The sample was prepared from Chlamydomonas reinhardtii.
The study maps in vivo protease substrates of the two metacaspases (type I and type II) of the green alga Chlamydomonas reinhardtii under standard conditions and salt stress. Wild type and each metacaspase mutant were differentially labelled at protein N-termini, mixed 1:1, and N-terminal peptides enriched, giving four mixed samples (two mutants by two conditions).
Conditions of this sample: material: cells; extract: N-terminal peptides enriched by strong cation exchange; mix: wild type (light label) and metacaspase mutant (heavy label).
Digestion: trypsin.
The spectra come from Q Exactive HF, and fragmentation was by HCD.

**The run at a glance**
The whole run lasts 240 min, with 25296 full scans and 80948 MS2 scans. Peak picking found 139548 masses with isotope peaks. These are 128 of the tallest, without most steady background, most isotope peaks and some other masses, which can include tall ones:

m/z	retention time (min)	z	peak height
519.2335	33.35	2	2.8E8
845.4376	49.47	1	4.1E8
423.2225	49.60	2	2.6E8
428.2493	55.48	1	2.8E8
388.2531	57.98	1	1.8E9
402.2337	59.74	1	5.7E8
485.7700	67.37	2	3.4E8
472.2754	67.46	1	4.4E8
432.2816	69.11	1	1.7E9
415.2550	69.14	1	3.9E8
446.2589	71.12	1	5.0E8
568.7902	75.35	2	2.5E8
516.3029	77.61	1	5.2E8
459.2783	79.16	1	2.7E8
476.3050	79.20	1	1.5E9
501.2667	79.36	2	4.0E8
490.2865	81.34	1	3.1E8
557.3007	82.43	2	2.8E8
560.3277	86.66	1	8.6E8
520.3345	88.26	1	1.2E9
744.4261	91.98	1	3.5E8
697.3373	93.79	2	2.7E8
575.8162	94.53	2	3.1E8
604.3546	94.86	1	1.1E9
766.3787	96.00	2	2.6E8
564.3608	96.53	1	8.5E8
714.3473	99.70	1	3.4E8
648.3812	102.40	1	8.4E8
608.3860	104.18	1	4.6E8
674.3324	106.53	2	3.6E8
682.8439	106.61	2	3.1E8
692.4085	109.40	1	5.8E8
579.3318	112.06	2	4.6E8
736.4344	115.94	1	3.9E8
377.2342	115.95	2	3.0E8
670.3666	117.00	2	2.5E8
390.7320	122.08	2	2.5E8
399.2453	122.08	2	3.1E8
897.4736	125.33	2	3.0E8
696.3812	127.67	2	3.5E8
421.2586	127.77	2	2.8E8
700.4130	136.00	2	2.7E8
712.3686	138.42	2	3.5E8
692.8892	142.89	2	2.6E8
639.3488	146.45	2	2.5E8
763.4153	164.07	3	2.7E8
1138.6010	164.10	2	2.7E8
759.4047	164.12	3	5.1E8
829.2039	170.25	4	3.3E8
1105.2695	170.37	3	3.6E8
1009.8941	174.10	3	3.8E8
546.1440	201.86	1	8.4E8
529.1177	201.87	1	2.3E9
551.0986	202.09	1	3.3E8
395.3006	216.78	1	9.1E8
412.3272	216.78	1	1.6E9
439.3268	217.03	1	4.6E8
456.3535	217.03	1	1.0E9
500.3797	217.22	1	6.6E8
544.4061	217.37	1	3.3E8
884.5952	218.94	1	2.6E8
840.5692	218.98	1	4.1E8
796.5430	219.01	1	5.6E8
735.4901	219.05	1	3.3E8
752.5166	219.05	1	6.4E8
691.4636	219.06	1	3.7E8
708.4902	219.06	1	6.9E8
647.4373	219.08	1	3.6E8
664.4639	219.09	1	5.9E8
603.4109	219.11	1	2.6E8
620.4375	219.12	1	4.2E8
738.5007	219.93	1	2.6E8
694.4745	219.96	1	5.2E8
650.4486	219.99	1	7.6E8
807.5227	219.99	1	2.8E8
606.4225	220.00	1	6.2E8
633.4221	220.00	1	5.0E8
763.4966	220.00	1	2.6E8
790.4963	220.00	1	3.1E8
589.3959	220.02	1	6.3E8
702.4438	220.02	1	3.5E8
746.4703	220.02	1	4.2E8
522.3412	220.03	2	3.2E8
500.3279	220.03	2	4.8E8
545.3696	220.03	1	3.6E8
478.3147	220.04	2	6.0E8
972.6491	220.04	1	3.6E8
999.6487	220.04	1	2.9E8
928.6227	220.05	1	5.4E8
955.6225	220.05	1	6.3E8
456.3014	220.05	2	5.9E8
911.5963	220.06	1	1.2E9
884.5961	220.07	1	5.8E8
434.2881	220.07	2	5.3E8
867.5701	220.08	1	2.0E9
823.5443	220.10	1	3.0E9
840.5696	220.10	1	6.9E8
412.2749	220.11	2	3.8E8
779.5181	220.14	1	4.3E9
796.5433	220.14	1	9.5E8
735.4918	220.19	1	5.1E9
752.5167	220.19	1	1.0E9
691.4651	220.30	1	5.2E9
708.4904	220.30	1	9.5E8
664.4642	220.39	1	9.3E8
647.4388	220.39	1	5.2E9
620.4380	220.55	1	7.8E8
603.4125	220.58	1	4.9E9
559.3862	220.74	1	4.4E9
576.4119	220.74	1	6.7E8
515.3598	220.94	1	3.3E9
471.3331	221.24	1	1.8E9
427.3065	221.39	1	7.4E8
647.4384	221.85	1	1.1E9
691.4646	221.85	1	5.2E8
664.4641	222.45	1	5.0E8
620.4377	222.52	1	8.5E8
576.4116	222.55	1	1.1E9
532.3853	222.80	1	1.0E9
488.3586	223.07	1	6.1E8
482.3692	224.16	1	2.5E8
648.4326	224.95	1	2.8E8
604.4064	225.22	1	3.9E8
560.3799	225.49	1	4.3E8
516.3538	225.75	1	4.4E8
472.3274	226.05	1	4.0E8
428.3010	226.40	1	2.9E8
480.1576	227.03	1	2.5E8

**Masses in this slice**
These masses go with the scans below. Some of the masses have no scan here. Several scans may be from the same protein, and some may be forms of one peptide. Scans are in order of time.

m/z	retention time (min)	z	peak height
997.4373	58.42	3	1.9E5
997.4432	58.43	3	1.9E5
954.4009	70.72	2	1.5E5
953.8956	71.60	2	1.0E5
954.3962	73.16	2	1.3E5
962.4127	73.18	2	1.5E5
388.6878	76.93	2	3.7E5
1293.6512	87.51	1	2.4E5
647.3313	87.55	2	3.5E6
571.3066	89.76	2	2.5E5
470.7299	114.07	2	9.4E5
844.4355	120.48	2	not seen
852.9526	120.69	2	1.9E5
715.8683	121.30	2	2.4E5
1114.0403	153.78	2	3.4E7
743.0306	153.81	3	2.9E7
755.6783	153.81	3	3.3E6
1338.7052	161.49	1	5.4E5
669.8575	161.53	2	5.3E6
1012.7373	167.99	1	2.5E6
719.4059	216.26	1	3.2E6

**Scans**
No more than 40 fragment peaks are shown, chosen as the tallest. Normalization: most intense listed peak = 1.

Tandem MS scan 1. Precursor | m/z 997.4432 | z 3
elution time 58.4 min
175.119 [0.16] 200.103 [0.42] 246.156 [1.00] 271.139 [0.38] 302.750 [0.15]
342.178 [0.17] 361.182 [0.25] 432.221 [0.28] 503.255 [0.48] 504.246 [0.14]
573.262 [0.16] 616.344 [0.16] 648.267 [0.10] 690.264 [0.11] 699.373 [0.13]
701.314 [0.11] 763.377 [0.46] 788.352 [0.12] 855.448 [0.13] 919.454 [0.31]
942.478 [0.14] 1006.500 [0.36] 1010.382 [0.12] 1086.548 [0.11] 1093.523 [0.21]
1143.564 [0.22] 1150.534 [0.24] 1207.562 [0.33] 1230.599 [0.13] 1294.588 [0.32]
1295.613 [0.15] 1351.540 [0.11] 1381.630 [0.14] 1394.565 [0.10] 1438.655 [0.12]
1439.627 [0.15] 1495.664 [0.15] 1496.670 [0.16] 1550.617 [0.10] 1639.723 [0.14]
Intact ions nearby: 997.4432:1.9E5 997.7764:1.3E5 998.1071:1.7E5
Ions assigned:
175.119  y1
200.103  b2
246.156  y2
271.139  b3
342.178  b4
361.182  y3
432.221  y4
503.255  y5
573.262  b7
616.344  y6
699.373  y7-CH4SO
701.314  b9
763.377  y7
788.352  b10
919.454  y9
1006.500  y10
1086.548  y12-CH4SO
1093.523  y11
1143.564  y13-CH4SO
1150.534  y12
1207.562  y13
1230.599  y14-CH4SO
1294.588  y14
1381.630  y15
1438.655  y16
1495.664  y17
1496.670  y17 iso1
1639.723  y19
Suggested sequence: AQAASGSAGSSSSSSGAGSGGSSGGSSGVM(ox)LAADAR
Certainty: 0.99
Source protein: Histone deacetylase domain-containing protein (CHLRE_03g162050v5, A0A2K3DWG5)

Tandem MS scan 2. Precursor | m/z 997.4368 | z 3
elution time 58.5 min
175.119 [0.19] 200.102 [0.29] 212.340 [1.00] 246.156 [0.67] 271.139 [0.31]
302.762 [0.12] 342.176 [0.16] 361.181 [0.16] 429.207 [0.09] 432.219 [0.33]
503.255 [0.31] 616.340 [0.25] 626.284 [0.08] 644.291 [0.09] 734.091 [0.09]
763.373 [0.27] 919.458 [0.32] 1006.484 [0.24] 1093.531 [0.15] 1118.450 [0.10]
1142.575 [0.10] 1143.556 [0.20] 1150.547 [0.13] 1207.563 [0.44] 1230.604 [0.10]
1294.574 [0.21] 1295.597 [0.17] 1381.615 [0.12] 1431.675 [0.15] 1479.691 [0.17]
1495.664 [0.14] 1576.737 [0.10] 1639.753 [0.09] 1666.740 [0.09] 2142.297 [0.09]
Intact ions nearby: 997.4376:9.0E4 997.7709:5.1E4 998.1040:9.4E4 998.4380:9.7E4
Same precursor as scan 1 and at about the same time. The peaks in common include that scan's y9, y10, y11, y12, y13, y15, y17 and y19.
Ions assigned:
175.119  y1
200.102  b2
246.156  y2
271.139  b3
342.176  b4
361.181  y3
429.207  b5
432.219  y4
503.255  y5
616.340  y6
626.284  b8-H2O
644.291  b8
763.373  y7
919.458  y9
1006.484  y10
1093.531  y11
1118.450  b14-H2O
1150.547  y12
1207.563  y13
1230.604  y14-CH4SO
1381.615  y15
1431.675  y17-CH4SO
1495.664  y17
1639.753  y19
Suggested sequence: AQAASGSAGSSSSSSGAGSGGSSGGSSGVM(ox)LAADAR
Certainty: 0.99
Source protein: Histone deacetylase domain-containing protein (CHLRE_03g162050v5, A0A2K3DWG5)

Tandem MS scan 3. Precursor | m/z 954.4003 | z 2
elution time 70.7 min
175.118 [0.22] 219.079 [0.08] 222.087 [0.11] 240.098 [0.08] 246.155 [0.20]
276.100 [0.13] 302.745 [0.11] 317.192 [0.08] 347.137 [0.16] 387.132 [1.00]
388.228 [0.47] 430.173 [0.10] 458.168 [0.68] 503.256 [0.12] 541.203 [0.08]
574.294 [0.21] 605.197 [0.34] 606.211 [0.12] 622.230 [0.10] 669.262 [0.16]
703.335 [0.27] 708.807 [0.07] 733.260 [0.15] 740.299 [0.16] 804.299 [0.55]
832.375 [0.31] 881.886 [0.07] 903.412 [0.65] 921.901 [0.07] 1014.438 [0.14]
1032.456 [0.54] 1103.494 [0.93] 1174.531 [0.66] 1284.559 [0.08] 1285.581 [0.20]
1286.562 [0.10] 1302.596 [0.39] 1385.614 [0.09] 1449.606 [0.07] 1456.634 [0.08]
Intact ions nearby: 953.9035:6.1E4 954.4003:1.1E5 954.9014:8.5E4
Ions assigned:
175.118  y1
219.079  int M(ox)A
240.098  b2-NH3
246.155  y2
276.100  int QM(ox)
317.192  y3
347.137  int QM(ox)A
387.132  b3-NH3
388.228  y4
458.168  b4-NH3
503.256  y5
574.294  y6
703.335  y7
708.807  y14-NH3++
832.375  y8
903.412  y9
1014.438  y10-H2O
1032.456  y10
1103.494  y11
1174.531  y12
1302.596  y13
Suggested sequence: QQM(ox)AMQAAEAEEADAAAR
Certainty: 0.90
Source protein: Histone deacetylase domain-containing protein (CHLRE_03g162050v5, A0A2K3DWG5)

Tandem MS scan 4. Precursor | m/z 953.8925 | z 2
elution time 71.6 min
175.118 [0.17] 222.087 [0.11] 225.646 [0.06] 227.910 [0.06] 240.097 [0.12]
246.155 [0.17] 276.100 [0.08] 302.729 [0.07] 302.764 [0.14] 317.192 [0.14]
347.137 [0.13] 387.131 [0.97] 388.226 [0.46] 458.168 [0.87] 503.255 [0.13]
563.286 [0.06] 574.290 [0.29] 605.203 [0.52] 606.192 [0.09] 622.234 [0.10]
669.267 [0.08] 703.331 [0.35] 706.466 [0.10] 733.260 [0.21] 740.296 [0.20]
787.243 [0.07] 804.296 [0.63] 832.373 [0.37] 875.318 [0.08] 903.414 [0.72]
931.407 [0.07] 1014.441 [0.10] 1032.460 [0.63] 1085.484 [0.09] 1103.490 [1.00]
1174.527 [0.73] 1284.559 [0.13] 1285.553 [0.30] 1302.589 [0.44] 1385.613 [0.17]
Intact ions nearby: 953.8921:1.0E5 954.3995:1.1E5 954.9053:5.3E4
Relative to scan 3, this peptide measures about 1.02 Da lighter. Shared peaks include scan 3's y6, y7, y8, y9, y10, y11, y12 and y13.
Ions assigned:
175.118  y1
222.087  b2-H2O
240.097  b2
246.155  y2
276.100  int QM(ox)
317.192  y3
347.137  int QM(ox)A
387.131  b3
388.226  y4
458.168  b4
503.255  y5
574.290  y6
605.203  b5
669.267  b6-CH4SO
703.331  y7
733.260  b6
740.296  b7-CH4SO
804.296  b7
832.373  y8
903.414  y9
1014.441  y10-H2O
1032.460  y10
1085.484  y11-H2O
1103.490  y11
1174.527  y12
1285.553  y13-NH3
1302.589  y13
1385.613  y14-CH4SO
Suggested sequence: (pyro)-QQM(ox)AM(ox)QAAEAEEADAAAR
Certainty: 0.99
Source protein: Histone deacetylase domain-containing protein (CHLRE_03g162050v5, A0A2K3DWG5)

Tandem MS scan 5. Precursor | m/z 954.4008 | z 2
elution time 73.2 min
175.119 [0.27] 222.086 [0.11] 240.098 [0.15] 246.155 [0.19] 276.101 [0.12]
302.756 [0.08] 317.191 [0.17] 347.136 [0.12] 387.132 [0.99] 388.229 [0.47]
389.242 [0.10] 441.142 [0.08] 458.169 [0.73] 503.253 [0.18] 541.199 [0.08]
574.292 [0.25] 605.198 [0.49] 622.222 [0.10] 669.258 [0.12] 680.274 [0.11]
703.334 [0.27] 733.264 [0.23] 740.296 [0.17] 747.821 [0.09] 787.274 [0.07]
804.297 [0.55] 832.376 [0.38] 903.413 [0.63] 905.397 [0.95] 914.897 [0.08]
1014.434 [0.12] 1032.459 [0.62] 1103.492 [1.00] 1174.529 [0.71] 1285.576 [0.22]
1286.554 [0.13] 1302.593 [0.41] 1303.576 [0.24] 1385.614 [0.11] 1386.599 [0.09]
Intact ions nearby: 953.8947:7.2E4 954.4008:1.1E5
Same precursor as scan 3, but 3 min later. Shared peaks include scan 3's y6, y7, y8, y9, y10, y11, y12 and y13.
Ions assigned:
175.119  y1
240.098  b2-NH3
246.155  y2
276.101  int QM(ox)
317.191  y3
347.136  int QM(ox)A
387.132  b3-NH3
388.229  y4
458.169  b4-NH3
503.253  y5
574.292  y6
703.334  y7
832.376  y8
903.413  y9
1032.459  y10
1103.492  y11
1174.529  y12
1302.593  y13
Suggested sequence: QQM(ox)AMQAAEAEEADAAAR
Certainty: 0.90
Source protein: Histone deacetylase domain-containing protein (CHLRE_03g162050v5, A0A2K3DWG5)

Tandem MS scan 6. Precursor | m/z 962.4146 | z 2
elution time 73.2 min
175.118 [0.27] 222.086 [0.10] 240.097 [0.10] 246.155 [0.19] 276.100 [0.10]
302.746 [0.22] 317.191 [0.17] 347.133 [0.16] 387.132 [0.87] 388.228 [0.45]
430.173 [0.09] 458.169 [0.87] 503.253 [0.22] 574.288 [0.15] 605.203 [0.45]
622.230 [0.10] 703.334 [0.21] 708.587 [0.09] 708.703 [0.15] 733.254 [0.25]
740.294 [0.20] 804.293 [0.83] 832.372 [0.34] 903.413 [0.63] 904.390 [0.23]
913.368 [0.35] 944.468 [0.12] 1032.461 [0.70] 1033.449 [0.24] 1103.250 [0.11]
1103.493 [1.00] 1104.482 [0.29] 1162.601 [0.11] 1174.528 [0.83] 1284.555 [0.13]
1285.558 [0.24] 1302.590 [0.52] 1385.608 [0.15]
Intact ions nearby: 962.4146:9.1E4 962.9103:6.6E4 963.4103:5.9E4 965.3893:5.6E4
Relative to scan 5, this peptide measures about 16.03 Da heavier. Recurring here: scan 5's y6, y7, y8, y9, y10, y11, y12 and y13.
Ions assigned:
175.118  y1
240.097  b2-NH3
246.155  y2
276.100  int QM(ox)
317.191  y3
387.132  b3-NH3
388.228  y4
458.169  b4-NH3
503.253  y5
574.288  y6
605.203  b5-NH3
622.230  b5
703.334  y7
733.254  b6-NH3
804.293  b7-NH3
832.372  y8
903.413  y9
1032.461  y10
1103.493  y11
1174.528  y12
1285.558  y13-NH3
1302.590  y13
Suggested sequence: QQM(ox)AM(ox)QAAEAEEADAAAR
Certainty: 0.99
Source protein: Histone deacetylase domain-containing protein (CHLRE_03g162050v5, A0A2K3DWG5)

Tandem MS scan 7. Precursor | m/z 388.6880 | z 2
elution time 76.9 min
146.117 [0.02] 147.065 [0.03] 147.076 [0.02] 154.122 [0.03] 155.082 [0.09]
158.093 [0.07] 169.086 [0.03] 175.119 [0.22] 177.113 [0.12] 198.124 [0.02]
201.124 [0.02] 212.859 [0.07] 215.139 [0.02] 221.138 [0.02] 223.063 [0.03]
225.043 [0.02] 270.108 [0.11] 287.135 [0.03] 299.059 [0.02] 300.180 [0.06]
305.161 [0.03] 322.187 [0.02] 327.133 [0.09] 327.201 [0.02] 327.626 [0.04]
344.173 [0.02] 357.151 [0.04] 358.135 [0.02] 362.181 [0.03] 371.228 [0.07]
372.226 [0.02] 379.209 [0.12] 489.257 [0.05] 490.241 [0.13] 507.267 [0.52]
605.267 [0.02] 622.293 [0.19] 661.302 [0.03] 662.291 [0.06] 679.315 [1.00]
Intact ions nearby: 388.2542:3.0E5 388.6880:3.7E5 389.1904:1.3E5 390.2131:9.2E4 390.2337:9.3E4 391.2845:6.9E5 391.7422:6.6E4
Ions assigned:
155.082  b2
158.093  y1-NH3
175.119  y1
270.108  b3
305.161  y2-NH3
322.187  y2
358.135  int GDQG
362.181  y3-NH3
379.209  y3
489.257  y4-H2O
490.241  y4-NH3
507.267  y4
605.267  y5-NH3
622.293  y5
661.302  y6-H2O
662.291  y6-NH3
679.315  y6
Suggested sequence: PGDQGFR
Certainty: 0.99
Source protein: 40S ribosomal protein S6 (CHLRE_09g400650v5, A8J1G8)

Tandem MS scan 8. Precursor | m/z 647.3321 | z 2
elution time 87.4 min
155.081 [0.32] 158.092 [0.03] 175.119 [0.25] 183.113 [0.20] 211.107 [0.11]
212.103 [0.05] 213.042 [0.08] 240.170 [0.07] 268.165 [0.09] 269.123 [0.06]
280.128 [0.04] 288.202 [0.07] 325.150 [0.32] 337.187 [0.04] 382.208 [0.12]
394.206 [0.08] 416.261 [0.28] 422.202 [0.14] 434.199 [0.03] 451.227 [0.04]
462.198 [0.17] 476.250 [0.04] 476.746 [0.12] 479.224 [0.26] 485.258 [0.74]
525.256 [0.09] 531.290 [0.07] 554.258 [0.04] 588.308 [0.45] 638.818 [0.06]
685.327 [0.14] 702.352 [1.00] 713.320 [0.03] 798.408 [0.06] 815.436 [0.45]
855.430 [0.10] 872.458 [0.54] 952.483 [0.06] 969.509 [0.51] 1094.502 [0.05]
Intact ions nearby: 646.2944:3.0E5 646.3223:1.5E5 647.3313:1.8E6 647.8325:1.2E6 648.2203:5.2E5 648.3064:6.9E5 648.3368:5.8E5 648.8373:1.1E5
Ions assigned:
155.081  int PG
158.092  y1-NH3
175.119  y1
183.113  a2
211.107  b2
212.103  int NP
268.165  int PGL
269.123  int NPG
288.202  y2
325.150  b3
382.208  int NPGL
394.206  a4
416.261  y3
422.202  b4
451.227  a5
462.198  b5-NH3
476.250  y9-H2O++
476.746  y9-NH3++
479.224  b5
485.258  y9++
531.290  y4
554.258  int PGLNGD
588.308  y5
638.818  precursor-NH3++
685.327  y6-NH3
702.352  y6
798.408  y7-NH3
815.436  y7
855.430  y8-NH3
872.458  y8
952.483  y9-NH3
969.509  y9
Suggested sequence: (pyro)-QVNPGLNGDQIR
Certainty: 0.99
Source protein: Uncharacterized protein (CHLRE_06g270750v5, A0A2K3DND3)

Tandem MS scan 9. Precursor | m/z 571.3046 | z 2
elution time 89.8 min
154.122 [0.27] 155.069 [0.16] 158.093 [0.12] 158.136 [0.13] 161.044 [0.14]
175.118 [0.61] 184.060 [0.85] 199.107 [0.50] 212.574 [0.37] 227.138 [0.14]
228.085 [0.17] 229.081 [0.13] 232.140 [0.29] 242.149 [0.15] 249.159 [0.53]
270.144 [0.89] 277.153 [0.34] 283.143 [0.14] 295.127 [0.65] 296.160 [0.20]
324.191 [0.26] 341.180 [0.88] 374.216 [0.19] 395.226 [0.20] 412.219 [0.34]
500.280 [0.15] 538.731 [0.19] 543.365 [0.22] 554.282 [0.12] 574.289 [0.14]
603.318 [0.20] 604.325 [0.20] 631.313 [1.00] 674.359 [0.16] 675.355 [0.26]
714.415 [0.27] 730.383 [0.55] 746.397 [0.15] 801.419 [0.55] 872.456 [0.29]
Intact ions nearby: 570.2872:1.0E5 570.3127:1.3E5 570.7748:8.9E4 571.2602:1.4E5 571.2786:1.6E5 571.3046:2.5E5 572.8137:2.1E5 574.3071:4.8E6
Ions assigned:
158.093  y1-NH3
175.118  y1
199.107  b2
242.149  a3
270.144  b3
341.180  b4
412.219  b5
730.383  y8
801.419  y9
872.456  y10
Suggested sequence: TPAAAAAEAAAAR
Certainty: 0.75
Source protein: Uncharacterized protein (CHLRE_01g032200v5, A0A2K3E6U2), if the peptide is right

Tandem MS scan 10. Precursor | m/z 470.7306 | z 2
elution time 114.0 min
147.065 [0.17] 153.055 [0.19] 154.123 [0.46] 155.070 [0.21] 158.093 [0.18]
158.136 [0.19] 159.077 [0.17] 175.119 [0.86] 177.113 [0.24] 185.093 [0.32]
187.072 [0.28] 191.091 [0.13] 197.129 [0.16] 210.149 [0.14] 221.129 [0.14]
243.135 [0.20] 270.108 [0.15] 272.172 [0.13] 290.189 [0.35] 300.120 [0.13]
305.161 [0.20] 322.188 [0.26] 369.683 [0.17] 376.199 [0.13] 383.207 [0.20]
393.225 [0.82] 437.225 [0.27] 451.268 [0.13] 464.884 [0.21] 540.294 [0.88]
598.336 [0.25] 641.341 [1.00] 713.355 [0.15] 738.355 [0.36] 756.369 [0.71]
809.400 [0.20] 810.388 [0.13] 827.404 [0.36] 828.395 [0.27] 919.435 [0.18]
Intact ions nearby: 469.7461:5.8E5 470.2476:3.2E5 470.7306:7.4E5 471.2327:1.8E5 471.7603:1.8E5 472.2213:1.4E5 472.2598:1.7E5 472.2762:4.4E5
Ions assigned:
158.093  y1-NH3
159.077  int AD-CO
175.119  y1
185.093  b2
187.072  int AD
300.120  b3
305.161  y2-NH3
322.188  y2
369.683  y6-H2O++
376.199  y3-NH3
393.225  y3
540.294  y4
641.341  y5
738.355  y6-H2O
756.369  y6
809.400  y7-H2O
827.404  y7
Suggested sequence: (ac)-AADTFAFR
Certainty: 0.99
Source protein: Guanine deaminase (CHLRE_03g145267v5, A0A2K3DVB1)

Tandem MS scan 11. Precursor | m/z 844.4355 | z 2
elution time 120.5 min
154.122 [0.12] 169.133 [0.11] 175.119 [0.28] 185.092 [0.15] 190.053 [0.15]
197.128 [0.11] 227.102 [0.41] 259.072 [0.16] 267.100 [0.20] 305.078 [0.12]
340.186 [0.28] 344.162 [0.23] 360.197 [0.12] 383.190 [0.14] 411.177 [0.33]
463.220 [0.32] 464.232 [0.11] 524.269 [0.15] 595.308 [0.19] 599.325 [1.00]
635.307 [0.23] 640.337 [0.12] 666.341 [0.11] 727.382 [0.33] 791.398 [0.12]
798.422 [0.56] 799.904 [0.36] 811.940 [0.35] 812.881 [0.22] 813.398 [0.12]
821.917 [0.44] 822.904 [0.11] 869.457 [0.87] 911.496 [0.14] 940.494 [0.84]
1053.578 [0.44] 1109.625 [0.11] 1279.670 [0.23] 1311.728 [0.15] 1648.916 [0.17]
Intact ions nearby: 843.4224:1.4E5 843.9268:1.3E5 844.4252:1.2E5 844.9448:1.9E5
Ions assigned:
175.119  y1
185.092  int PS
197.128  a2
227.102  int PE
340.186  int PEL
360.197  y4
524.269  int PSPEL
595.308  int PSPELA
599.325  y7
635.307  b6
640.337  y14++
727.382  y8
798.422  y9
869.457  y10
940.494  y11
1053.578  y12
1279.670  y14
Suggested sequence: (pyro)-QLPSPELAAAQPAAGAGR
Certainty: 0.99
Source protein: Uncharacterized protein (CHLRE_06g278237v5, A0A2K3DP91)

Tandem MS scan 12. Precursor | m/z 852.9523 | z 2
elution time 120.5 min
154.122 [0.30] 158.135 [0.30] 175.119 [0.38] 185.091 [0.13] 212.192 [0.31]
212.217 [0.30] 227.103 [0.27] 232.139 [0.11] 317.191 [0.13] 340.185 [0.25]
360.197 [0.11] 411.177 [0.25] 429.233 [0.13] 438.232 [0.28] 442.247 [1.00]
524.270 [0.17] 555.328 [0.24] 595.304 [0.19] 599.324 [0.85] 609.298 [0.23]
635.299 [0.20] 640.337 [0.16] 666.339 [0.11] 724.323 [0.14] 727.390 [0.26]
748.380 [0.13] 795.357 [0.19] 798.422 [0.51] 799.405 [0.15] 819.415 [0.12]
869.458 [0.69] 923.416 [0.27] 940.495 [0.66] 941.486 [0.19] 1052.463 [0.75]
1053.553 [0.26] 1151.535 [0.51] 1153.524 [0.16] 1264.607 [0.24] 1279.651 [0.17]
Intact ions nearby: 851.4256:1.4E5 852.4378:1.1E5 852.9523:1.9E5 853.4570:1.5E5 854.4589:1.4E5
Compared with scan 11, the neutral mass is about 17.03 Da heavier. The peaks in common include that scan's y4, y7, y8, y9, y10, y11, y14 and y14++.
Ions assigned:
175.119  y1
232.139  y2
340.185  int PEL
360.197  y4
524.270  int PSPEL
595.304  int PSPELA
599.324  y7
635.299  b6-NH3
640.337  y14++
727.390  y8
748.380  b7-NH3
798.422  y9
819.415  b8-NH3
869.458  y10
940.495  y11
1279.651  y14
Suggested sequence: QLPSPELAAAQPAAGAGR
Certainty: 0.99
Source protein: Uncharacterized protein (CHLRE_06g278237v5, A0A2K3DP91)

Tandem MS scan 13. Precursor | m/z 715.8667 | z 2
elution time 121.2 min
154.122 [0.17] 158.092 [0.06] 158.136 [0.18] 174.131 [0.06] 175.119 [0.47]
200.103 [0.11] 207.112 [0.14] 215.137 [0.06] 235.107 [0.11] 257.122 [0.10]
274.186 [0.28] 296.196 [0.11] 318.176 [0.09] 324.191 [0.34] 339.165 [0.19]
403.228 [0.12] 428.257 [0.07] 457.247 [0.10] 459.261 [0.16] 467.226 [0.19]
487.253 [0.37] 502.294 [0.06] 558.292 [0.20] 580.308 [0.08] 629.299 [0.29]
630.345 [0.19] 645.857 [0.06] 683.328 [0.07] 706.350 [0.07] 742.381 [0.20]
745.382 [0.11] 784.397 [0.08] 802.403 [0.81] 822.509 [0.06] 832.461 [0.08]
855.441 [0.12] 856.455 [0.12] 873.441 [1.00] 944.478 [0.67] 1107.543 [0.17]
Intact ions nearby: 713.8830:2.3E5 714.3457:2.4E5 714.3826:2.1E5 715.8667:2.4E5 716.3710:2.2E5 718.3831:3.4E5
Ions assigned:
158.092  y1-NH3
175.119  y1
200.103  int AAG
207.112  b2-H2O
235.107  int YA
274.186  y2
296.196  a3
324.191  b3
403.228  y3
459.261  a4
487.253  b4
502.294  y4
558.292  b5
745.382  y6
784.397  y7-H2O
802.403  y7
873.441  y8
944.478  y9
1107.543  y10
Suggested sequence: (pyro)-QLVYAAGDQVEVR
Certainty: 0.99
Source protein: Uncharacterized protein (CHLRE_10g424550v5, A8ICA5)

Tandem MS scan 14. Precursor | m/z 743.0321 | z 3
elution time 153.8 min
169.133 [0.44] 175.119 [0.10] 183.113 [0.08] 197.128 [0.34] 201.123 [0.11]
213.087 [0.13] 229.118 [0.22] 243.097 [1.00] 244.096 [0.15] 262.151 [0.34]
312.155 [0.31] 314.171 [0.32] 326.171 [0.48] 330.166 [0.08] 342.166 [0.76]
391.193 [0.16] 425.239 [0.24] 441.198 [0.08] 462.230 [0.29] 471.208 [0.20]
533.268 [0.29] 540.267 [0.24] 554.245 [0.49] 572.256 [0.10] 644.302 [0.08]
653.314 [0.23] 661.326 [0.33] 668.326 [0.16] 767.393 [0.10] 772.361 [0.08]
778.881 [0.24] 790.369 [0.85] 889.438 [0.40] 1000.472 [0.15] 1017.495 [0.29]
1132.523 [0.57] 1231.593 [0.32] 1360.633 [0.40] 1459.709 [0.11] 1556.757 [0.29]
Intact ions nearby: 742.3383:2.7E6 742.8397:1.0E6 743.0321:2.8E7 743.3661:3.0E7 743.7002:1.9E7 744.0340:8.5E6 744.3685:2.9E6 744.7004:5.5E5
Ions assigned:
169.133  int VP-CO
175.119  y1
183.113  int TV-H2O
197.128  int VP
201.123  int TV
229.118  int EV
243.097  b2
262.151  y2
312.155  int VET-H2O
314.171  a3
326.171  int PVE
330.166  int VET
342.166  b3
391.193  y3
425.239  int VPVE
462.230  y4
471.208  b4
533.268  y5
540.267  int PVEVD
554.245  b5-H2O
572.256  b5
644.302  y6-NH3
653.314  b6-H2O
661.326  y6
668.326  int PVEVDQ
772.361  y7-H2O
778.881  y14++
790.369  y7
889.438  y8
1000.472  y9-NH3
1017.495  y9
1132.523  y10
1231.593  y11
1360.633  y12
1459.709  y13
1556.757  y14
Suggested sequence: (ac)-AEVETVPVEVDQVEQAAESR
Certainty: 0.99
Source protein: Uncharacterized protein (CHLRE_11g478800v5, A0A2K3D8I4)

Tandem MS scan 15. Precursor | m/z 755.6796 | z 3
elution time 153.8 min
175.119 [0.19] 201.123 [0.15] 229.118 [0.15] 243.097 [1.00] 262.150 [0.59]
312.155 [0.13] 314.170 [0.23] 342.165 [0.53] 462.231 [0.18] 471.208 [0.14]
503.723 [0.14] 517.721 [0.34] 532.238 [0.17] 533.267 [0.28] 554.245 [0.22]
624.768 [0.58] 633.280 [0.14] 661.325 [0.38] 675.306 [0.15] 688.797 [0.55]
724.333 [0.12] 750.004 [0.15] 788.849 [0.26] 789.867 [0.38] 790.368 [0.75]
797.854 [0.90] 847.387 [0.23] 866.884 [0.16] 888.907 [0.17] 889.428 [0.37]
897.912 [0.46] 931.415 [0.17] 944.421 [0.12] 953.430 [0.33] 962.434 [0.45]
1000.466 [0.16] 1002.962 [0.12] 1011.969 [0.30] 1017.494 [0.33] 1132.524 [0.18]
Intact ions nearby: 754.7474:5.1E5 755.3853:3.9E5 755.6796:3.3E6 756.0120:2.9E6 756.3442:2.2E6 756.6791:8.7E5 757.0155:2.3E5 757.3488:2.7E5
Relative to scan 14, this peptide measures about 37.94 Da heavier. Recurring here: scan 14's y2, y4, y5, y6, y7, y8, y9 and y10.
Ions assigned:
175.119  y1
262.150  y2
462.231  y4
533.267  y5
661.325  y6
750.004  precursor-NH3+++
790.368  y7
889.428  y8
1000.466  y9-NH3
1017.494  y9
1132.524  y10
Suggested sequence: AEVET(ph)VPVEVDQVEQAAESR
Certainty: 0.80
Source protein: Uncharacterized protein (CHLRE_11g478800v5, A0A2K3D8I4), if the peptide is right

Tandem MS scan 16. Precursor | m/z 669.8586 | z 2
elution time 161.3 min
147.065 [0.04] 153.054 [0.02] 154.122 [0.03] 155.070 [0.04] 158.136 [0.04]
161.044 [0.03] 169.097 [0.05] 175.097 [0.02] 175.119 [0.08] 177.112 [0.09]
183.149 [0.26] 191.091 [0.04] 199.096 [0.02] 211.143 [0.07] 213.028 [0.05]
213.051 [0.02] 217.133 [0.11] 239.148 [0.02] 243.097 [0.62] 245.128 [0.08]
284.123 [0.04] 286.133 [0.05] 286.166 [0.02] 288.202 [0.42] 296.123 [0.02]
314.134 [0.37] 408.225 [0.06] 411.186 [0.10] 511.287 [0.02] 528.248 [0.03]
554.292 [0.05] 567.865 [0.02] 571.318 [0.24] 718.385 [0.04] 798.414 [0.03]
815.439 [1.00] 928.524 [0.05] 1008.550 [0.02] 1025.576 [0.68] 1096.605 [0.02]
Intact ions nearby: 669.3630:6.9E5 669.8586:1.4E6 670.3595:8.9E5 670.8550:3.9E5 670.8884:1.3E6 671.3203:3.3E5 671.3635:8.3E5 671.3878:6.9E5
Ions assigned:
169.097  int AP
175.119  y1
183.149  int PI-CO
211.143  int PI
217.133  int PF-CO
243.097  b2
245.128  int PF
284.123  int PAD
288.202  y2
296.123  b3-H2O
314.134  b3
408.225  y7++
411.186  b4
528.248  int PFPAD
554.292  y5-NH3
571.318  y5
718.385  y6
798.414  y7-NH3
815.439  y7
928.524  y8
1008.550  y9-NH3
1025.576  y9
1096.605  y10
Suggested sequence: (ac)-AEAPIPFPADLR
Certainty: 0.99
Source protein: Uncharacterized protein (CHLRE_06g270750v5, A0A2K3DND3)

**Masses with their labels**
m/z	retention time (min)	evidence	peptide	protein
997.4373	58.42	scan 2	AQAASGSAGSSSSSSGAGSGGSSGGSSGVM(ox)LAADAR	Histone deacetylase domain-containing protein (A0A2K3DWG5)
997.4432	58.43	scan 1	AQAASGSAGSSSSSSGAGSGGSSGGSSGVM(ox)LAADAR	Histone deacetylase domain-containing protein (A0A2K3DWG5)
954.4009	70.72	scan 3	QQM(ox)AMQAAEAEEADAAAR	Histone deacetylase domain-containing protein (A0A2K3DWG5)
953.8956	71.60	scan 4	(pyro)-QQM(ox)AM(ox)QAAEAEEADAAAR	Histone deacetylase domain-containing protein (A0A2K3DWG5)
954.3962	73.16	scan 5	QQM(ox)AMQAAEAEEADAAAR	Histone deacetylase domain-containing protein (A0A2K3DWG5)
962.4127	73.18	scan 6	QQM(ox)AM(ox)QAAEAEEADAAAR	Histone deacetylase domain-containing protein (A0A2K3DWG5)
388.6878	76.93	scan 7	PGDQGFR	40S ribosomal protein S6 (A8J1G8)
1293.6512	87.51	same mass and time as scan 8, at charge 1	(pyro)-QVNPGLNGDQIR	Uncharacterized protein (A0A2K3DND3)
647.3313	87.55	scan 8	(pyro)-QVNPGLNGDQIR	Uncharacterized protein (A0A2K3DND3)
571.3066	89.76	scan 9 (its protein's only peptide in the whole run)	TPAAAAAEAAAAR (uncertain)	Uncharacterized protein (A0A2K3E6U2), if the peptide is right (rests on one peptide)
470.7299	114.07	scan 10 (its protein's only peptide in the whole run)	(ac)-AADTFAFR	Guanine deaminase (A0A2K3DVB1) (rests on one peptide)
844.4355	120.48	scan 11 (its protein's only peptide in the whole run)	(pyro)-QLPSPELAAAQPAAGAGR	Uncharacterized protein (A0A2K3DP91) (rests on one peptide)
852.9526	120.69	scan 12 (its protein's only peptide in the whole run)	QLPSPELAAAQPAAGAGR	Uncharacterized protein (A0A2K3DP91) (rests on one peptide)
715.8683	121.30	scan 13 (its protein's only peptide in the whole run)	(pyro)-QLVYAAGDQVEVR	Uncharacterized protein (A8ICA5) (rests on one peptide)
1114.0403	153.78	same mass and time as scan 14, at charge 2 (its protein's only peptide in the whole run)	(ac)-AEVETVPVEVDQVEQAAESR	Uncharacterized protein (A0A2K3D8I4) (rests on one peptide)
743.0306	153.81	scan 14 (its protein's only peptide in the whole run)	(ac)-AEVETVPVEVDQVEQAAESR	Uncharacterized protein (A0A2K3D8I4) (rests on one peptide)
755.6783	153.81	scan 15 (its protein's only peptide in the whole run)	AEVET(ph)VPVEVDQVEQAAESR (uncertain)	Uncharacterized protein (A0A2K3D8I4), if the peptide is right (rests on one peptide)
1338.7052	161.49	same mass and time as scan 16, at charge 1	(ac)-AEAPIPFPADLR	Uncharacterized protein (A0A2K3DND3)
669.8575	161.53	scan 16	(ac)-AEAPIPFPADLR	Uncharacterized protein (A0A2K3DND3)
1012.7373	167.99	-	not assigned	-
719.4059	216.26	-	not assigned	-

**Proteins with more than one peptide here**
- Scans 1, 2, 3, 4, 5 and 6: 2 peptides of Histone deacetylase domain-containing protein (CHLRE_03g162050v5, A0A2K3DWG5). These scans cover residues 242-277 and 673-690 of its 869 residues.
- Scans 8 and 16: 2 peptides of Uncharacterized protein (CHLRE_06g270750v5, A0A2K3DND3). These scans cover residues 2-13 and 37-48 of its 887 residues.